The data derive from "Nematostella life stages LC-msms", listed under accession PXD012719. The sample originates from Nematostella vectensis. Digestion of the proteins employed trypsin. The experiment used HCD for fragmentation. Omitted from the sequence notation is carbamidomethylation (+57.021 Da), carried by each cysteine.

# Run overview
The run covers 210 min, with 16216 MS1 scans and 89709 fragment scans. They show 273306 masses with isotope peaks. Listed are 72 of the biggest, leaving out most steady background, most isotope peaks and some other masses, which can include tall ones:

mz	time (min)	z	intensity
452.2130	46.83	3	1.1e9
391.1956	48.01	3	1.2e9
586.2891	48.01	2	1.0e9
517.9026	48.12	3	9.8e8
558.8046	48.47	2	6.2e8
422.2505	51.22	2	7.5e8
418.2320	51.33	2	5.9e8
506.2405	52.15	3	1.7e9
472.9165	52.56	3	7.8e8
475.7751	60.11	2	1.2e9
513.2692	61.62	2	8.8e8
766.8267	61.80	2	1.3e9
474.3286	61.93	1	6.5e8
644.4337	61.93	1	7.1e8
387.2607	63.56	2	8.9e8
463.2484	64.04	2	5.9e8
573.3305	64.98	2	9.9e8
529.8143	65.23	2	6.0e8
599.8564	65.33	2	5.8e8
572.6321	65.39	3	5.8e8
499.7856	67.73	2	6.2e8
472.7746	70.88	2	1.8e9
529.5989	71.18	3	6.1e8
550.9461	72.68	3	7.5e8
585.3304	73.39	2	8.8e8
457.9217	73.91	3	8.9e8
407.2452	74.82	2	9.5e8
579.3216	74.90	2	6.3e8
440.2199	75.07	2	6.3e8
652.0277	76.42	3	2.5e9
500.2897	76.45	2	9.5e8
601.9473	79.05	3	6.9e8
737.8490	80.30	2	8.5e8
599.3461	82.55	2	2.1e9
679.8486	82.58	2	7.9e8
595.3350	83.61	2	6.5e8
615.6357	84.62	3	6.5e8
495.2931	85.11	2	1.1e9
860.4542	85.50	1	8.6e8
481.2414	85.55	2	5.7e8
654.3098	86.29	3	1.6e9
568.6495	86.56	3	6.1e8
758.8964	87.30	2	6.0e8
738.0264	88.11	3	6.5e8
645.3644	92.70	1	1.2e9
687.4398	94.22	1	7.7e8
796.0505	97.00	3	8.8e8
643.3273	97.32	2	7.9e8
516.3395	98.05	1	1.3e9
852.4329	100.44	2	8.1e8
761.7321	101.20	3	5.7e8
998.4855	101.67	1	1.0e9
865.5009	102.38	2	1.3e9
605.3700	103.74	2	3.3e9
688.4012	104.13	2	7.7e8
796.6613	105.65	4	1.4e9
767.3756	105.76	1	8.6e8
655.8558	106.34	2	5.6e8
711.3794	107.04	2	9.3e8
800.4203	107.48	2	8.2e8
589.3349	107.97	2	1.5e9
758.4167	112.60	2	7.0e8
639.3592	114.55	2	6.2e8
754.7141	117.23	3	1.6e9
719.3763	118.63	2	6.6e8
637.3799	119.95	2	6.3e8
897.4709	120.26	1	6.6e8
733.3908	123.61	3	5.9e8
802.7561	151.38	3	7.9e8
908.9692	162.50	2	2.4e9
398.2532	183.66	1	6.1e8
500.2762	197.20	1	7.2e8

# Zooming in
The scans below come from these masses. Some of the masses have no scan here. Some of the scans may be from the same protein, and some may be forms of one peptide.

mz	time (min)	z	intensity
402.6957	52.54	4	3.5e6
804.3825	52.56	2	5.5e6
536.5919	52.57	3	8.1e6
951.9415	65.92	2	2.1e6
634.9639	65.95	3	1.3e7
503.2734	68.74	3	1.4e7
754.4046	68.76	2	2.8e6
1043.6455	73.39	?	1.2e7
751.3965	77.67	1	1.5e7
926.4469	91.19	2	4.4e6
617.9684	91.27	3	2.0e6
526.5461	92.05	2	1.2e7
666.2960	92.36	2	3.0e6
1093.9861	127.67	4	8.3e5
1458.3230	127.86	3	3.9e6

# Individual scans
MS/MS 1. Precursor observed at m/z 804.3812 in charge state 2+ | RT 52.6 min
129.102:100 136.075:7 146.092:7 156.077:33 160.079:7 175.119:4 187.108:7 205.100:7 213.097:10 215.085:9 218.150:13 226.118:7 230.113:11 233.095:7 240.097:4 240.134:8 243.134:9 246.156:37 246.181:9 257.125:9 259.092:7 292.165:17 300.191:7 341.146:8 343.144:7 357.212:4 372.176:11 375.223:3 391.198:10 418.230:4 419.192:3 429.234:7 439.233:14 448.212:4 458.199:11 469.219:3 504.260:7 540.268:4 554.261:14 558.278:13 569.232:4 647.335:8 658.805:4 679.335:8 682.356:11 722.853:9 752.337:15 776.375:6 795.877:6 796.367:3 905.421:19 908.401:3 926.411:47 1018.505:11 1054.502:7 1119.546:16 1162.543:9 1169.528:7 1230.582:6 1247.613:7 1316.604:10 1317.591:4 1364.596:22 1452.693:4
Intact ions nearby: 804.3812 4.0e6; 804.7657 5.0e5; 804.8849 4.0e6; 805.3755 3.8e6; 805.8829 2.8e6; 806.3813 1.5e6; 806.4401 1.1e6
Labelled peaks:
136.08	Y immonium
156.08	y1
213.10	y2
292.17	b2
391.20	int. KFD
439.23	b3
458.20	y5
469.22	int. PGWQ
554.26	b4
569.23	y6-17
658.81	y12^2+
682.36	b5
722.85	y13^2+
795.88	precursor-17^2+
908.40	y9-18
926.41	y9
1054.50	y10
1169.53	y11
1316.60	y12
1452.69	b13
Proposed peptide: YKFDKPGWQSGTGH, 99%
Source protein: SCP domain-containing protein (NEMVEDRAFT_v1g196778, A7RGC8)

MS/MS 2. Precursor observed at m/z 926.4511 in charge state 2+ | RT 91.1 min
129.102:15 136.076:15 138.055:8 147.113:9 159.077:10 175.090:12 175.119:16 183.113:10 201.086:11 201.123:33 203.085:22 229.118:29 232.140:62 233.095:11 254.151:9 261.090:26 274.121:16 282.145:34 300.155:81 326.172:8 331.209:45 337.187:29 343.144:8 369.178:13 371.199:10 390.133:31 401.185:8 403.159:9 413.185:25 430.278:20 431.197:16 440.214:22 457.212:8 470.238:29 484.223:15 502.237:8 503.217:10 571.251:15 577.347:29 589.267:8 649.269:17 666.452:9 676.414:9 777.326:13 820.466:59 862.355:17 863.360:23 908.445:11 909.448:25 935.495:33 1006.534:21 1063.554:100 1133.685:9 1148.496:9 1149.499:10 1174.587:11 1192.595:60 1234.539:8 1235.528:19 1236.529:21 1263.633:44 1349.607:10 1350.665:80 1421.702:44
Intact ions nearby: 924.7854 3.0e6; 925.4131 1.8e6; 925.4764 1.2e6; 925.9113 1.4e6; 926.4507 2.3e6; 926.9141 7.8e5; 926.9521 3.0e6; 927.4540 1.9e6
Labelled peaks:
159.08	int. AS
175.09	int. AM-28
175.12	y1
201.09	int. AE
201.12	a2
203.09	int. AM
229.12	b2
232.14	y2
274.12	int. AMA
282.15	b3-18
300.16	b3
331.21	y3
413.19	b4-18
430.28	y4
431.20	b4
484.22	b5-18
502.24	b5
571.25	b6-18
577.35	y5
589.27	b6
676.41	y6
820.47	y8
935.50	y9
1006.53	y10
1063.55	y11
1174.59	y12-18
1192.60	y12
1263.63	y13
1350.67	y14
1421.70	y15
Proposed peptide: EVAMASAEGADGSVFVVGR, 99%
Source protein: SCP domain-containing protein (NEMVEDRAFT_v1g196778, A7RGC8)

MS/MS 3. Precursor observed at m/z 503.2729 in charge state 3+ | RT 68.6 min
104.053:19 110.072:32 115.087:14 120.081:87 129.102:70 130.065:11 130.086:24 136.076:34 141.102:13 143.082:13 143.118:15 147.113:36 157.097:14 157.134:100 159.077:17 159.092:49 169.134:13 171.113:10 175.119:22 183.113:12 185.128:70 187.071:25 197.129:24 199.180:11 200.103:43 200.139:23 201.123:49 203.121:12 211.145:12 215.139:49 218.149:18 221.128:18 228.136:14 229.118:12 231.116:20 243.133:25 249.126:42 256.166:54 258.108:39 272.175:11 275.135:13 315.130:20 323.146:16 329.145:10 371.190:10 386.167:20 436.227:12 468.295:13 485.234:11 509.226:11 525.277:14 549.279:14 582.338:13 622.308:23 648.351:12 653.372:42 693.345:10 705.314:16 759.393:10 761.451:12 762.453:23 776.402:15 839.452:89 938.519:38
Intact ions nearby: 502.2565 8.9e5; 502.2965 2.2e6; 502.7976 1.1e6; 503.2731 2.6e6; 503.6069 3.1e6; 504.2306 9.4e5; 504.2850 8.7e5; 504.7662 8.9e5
Labelled peaks:
110.07	H immonium
129.10	y1-18
130.09	y1-17
147.11	y1
157.13	a2
159.09	W immonium
185.13	b2
200.14	y2-18
201.12	y2-17
218.15	y2
256.17	b3
258.11	int. AAD
315.13	int. DAQ
323.15	int. ANH
329.15	int. AADA
371.19	b4
386.17	int. ADAQ
436.23	int. ANHI
468.30	y4
509.23	int. WANH
525.28	y9-17^2+
582.34	y5
653.37	y6
839.45	y7
938.52	y8
Proposed peptide: LAADAQVWANHIAK, 99%
Source protein: SCP domain-containing protein (NEMVEDRAFT_v1g196778, A7RGC8)

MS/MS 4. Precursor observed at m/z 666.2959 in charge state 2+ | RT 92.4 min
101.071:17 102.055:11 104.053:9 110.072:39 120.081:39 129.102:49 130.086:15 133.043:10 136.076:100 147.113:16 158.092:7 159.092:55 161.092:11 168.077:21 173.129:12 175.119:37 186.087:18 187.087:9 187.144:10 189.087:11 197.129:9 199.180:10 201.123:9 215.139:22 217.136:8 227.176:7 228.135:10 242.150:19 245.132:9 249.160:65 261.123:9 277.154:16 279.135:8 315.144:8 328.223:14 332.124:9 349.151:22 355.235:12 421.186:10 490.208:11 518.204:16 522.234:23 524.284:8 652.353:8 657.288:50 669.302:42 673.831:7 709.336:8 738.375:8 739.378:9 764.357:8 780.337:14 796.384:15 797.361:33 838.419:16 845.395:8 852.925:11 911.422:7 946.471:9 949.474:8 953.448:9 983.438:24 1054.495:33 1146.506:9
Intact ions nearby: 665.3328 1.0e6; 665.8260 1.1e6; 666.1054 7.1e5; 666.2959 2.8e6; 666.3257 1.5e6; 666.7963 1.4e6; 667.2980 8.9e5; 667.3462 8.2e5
Labelled peaks: none made
Proposed peptide: no peptide assigned

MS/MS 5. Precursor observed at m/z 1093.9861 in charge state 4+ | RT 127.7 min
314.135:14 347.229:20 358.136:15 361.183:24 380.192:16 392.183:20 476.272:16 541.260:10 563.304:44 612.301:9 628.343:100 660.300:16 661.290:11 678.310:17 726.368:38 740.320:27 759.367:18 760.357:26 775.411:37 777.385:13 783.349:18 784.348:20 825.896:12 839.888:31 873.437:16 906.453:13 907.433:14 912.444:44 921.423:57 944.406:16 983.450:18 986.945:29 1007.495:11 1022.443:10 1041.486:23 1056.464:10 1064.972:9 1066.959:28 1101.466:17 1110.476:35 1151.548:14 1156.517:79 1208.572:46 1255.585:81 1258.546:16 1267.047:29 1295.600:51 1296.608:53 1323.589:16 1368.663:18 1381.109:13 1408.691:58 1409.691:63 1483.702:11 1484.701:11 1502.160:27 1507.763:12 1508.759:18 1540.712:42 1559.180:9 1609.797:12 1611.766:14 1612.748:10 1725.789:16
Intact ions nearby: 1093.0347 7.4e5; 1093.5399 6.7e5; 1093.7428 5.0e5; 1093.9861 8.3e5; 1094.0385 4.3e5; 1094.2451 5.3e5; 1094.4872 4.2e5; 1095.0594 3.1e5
Labelled peaks:
314.14	int. PSE
347.23	y3
380.19	b3
476.27	y4
563.30	y5
726.37	y6
740.32	b7
783.35	b15^2+
839.89	b16^2+
912.44	y7
921.42	b17^2+
983.45	b9
986.95	b18^2+
1041.49	y8
1066.96	b19^2+
1101.47	b20-18^2+
1110.48	b20^2+
1156.52	y9
1255.59	y10
1267.05	b23^2+
1323.59	b24^2+
1368.66	y11
1483.70	y12
1484.70	y12 isotope
1540.71	y13
1559.18	b29^2+
1611.77	y14
Proposed peptide: LEHSSADSRPGQGENLYMCSPSEIN(deam)AGDIVDEWYSEISK selected as M+1, 75% / LEHSSADSRPGQGENLYMCSPSEINAGDIVDEWYSEISK selected as M+2, 10%
A deamidated peptide is hard to tell from a heavier isotope of the unmodified one.
Source protein: SCP domain-containing protein (NEMVEDRAFT_v1g196778, A7RGC8)

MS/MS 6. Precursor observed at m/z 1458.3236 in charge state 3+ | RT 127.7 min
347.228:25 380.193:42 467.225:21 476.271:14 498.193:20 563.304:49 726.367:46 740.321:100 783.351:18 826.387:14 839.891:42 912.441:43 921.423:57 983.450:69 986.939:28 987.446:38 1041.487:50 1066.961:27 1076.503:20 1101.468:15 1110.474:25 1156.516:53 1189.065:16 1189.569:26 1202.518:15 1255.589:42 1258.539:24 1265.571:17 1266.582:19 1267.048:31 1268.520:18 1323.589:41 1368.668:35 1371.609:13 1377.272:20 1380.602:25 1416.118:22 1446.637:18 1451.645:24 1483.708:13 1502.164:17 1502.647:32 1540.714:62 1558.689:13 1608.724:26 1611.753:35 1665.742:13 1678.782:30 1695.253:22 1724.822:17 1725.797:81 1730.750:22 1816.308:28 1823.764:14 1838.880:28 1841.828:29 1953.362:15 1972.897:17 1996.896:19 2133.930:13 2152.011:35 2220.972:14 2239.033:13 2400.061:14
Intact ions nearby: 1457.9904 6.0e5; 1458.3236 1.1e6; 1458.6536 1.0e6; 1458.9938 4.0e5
Labelled peaks:
347.23	y3
380.19	b3
467.23	b4
476.27	y4
563.30	y5
726.37	y6
740.32	b7
783.35	b15^2+
839.89	b16^2+
912.44	y7
921.42	b17^2+
983.45	b9
986.94	b18^2+
987.45	b18^2+ isotope
1041.49	y8
1066.96	b19^2+
1076.50	y19^2+
1101.47	b20-18^2+
1110.47	b20^2+
1156.52	y9
1202.52	b22^2+
1255.59	y10
1258.54	b23-17^2+
1267.05	b23^2+
1323.59	b24^2+
1368.67	y11
1371.61	b25-18^2+
1380.60	b25^2+
1416.12	b26^2+
1451.65	b14
1483.71	y12
1540.71	y13
1558.69	b29^2+
1608.72	y28-18^2+
1611.75	y14
1665.74	b31^2+
1678.78	b16
1725.80	y15
1816.31	y32^2+
1838.88	y16
1841.83	b17
1972.90	b18
2152.01	y19
2239.03	y20
Proposed peptide: LEHSSADSRPGQGENLYMCSPSEINAGDIVDEWYSEISK selected as M+2, 99%
Source protein: SCP domain-containing protein (NEMVEDRAFT_v1g196778, A7RGC8)

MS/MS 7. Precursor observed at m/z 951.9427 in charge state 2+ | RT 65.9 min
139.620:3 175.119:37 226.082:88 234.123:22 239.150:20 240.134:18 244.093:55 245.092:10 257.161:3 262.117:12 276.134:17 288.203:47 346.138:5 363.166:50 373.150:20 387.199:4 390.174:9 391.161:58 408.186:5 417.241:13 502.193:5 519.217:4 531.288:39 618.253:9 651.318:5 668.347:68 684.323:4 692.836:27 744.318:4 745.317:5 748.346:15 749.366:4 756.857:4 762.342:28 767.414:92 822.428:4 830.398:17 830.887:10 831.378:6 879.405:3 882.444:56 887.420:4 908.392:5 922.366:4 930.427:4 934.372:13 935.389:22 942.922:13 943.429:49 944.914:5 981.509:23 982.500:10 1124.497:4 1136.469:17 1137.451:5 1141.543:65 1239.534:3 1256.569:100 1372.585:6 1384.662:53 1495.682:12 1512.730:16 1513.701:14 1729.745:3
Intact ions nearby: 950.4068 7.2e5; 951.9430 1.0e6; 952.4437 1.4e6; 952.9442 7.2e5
Labelled peaks:
175.12	y1
226.08	b2-18
234.12	int. NF-28
244.09	b2
257.16	int. QK
262.12	int. NF
276.13	int. FQ
288.20	y2
363.17	a3
373.15	b3-18
391.16	b3
417.24	y3
502.19	b4-17
519.22	b4
531.29	y4
651.32	y5-17
668.35	y5
684.32	y11-17^2+
692.84	y11^2+
745.32	b6-17
748.35	y12-17^2+
756.86	y12^2+
762.34	b6
767.41	y6
830.40	y13^2+
882.44	y7
887.42	y14^2+
922.37	b7
943.43	precursor-17^2+
981.51	y8
1136.47	b9
1141.54	y9
1239.53	y10-17
1256.57	y10
1372.59	b11
1384.66	y11
1495.68	y12-17
1512.73	y12
Proposed peptide: (ac)-SNFQKDCVDVHNELR, 99%
Source protein: SCP domain-containing protein (NEMVEDRAFT_v1g196778, A7RGC8)

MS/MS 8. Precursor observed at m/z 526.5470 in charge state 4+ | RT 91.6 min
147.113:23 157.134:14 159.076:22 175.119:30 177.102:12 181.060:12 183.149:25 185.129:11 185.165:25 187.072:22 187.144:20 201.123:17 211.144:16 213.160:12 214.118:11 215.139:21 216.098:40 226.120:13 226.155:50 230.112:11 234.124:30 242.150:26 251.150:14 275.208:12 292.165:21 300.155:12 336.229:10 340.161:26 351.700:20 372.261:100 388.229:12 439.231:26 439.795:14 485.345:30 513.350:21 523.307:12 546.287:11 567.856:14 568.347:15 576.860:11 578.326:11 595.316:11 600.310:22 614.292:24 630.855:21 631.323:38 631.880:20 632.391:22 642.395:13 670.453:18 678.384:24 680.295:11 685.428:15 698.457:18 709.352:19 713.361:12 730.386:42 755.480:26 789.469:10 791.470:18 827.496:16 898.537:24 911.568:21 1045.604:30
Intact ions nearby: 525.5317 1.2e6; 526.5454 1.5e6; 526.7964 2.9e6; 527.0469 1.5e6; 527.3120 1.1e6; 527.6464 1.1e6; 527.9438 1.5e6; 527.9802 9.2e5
Labelled peaks:
147.11	y1
226.12	int. PAG
275.21	y2
292.17	b2
340.16	int. PAGN
372.26	y3
439.23	int. PAGNV
485.35	y4
523.31	y9^2+
578.33	y10-18^2+
614.29	b6-17
630.86	y11^2+
631.32	b6
678.38	y12-18^2+
698.46	y6
713.36	b7-17
730.39	b7
827.50	y7
898.54	y8
1045.60	y9
Proposed peptide: YKPAGNVLSQFAENVLPKK, 99%
Source protein: SCP domain-containing protein (NEMVEDRAFT_v1g196778, A7RGC8)

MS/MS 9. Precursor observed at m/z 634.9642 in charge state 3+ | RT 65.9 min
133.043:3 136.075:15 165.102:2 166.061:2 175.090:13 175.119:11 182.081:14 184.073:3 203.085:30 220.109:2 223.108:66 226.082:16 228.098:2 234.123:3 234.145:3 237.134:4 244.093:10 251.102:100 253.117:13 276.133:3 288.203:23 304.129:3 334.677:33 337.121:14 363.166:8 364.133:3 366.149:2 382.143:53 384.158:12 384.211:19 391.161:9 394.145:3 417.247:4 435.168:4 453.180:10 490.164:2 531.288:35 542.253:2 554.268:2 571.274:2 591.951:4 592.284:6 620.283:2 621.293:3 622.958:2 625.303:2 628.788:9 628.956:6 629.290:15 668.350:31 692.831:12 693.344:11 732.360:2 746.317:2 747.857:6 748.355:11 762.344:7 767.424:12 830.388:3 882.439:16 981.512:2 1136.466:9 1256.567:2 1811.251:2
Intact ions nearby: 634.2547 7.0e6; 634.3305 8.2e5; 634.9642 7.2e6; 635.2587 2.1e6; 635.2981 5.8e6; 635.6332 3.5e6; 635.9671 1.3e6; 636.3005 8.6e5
The same neutral mass as scan 7, at another charge and at about the same time. Recurring here: that scan's y2, y3, y4, y5, y7, y8, y10 and y11^2+.
Labelled peaks:
133.04	C(cam) immonium
175.12	y1
226.08	b2-18
237.13	int. VH
244.09	b2
276.13	int. FQ
288.20	y2
334.68	y5^2+
363.17	a3
384.21	y6^2+
391.16	b3
417.25	y3
453.18	b7-17^2+
531.29	y4
571.27	y9^2+
591.95	y14^3+
592.28	y14^3+ isotope
628.79	y10^2+
628.96	precursor-18^3+
629.29	precursor-17^3+
668.35	y5
692.83	y11^2+
747.86	y12-18^2+
748.36	y12-17^2+
762.34	b6
882.44	y7
981.51	y8
1136.47	b9
1256.57	y10
Proposed peptide: (ac)-SNFQKDCVDVHNELR, 99%
Source protein: SCP domain-containing protein (NEMVEDRAFT_v1g196778, A7RGC8)

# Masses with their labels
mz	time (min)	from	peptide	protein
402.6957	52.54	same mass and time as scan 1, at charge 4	YKFDKPGWQSGTGH	SCP domain-containing protein (A7RGC8)
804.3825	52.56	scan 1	YKFDKPGWQSGTGH	SCP domain-containing protein (A7RGC8)
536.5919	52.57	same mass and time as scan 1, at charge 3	YKFDKPGWQSGTGH	SCP domain-containing protein (A7RGC8)
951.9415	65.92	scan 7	(ac)-SNFQKDCVDVHNELR	SCP domain-containing protein (A7RGC8)
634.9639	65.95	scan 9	(ac)-SNFQKDCVDVHNELR	SCP domain-containing protein (A7RGC8)
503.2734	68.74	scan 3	LAADAQVWANHIAK	SCP domain-containing protein (A7RGC8)
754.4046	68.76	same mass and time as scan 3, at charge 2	LAADAQVWANHIAK	SCP domain-containing protein (A7RGC8)
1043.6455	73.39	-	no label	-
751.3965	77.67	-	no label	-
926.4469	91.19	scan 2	EVAMASAEGADGSVFVVGR	SCP domain-containing protein (A7RGC8)
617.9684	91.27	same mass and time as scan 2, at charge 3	EVAMASAEGADGSVFVVGR	SCP domain-containing protein (A7RGC8)
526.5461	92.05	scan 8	YKPAGNVLSQFAENVLPKK	SCP domain-containing protein (A7RGC8)
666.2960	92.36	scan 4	no label	-
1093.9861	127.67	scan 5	LEHSSADSRPGQGENLYMCSPSEIN(deam)AGDIVDEWYSEISK selected as M+1 (uncertain)	SCP domain-containing protein (A7RGC8)
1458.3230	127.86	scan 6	LEHSSADSRPGQGENLYMCSPSEINAGDIVDEWYSEISK selected as M+2	SCP domain-containing protein (A7RGC8)

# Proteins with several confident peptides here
- Scans 1, 2, 3, 5, 6, 7, 8 and 9: 6 peptides of SCP domain-containing protein (NEMVEDRAFT_v1g196778, A7RGC8). These scans cover residues 2-16, 30-43, 47-99 and 110-147 of its 147 residues.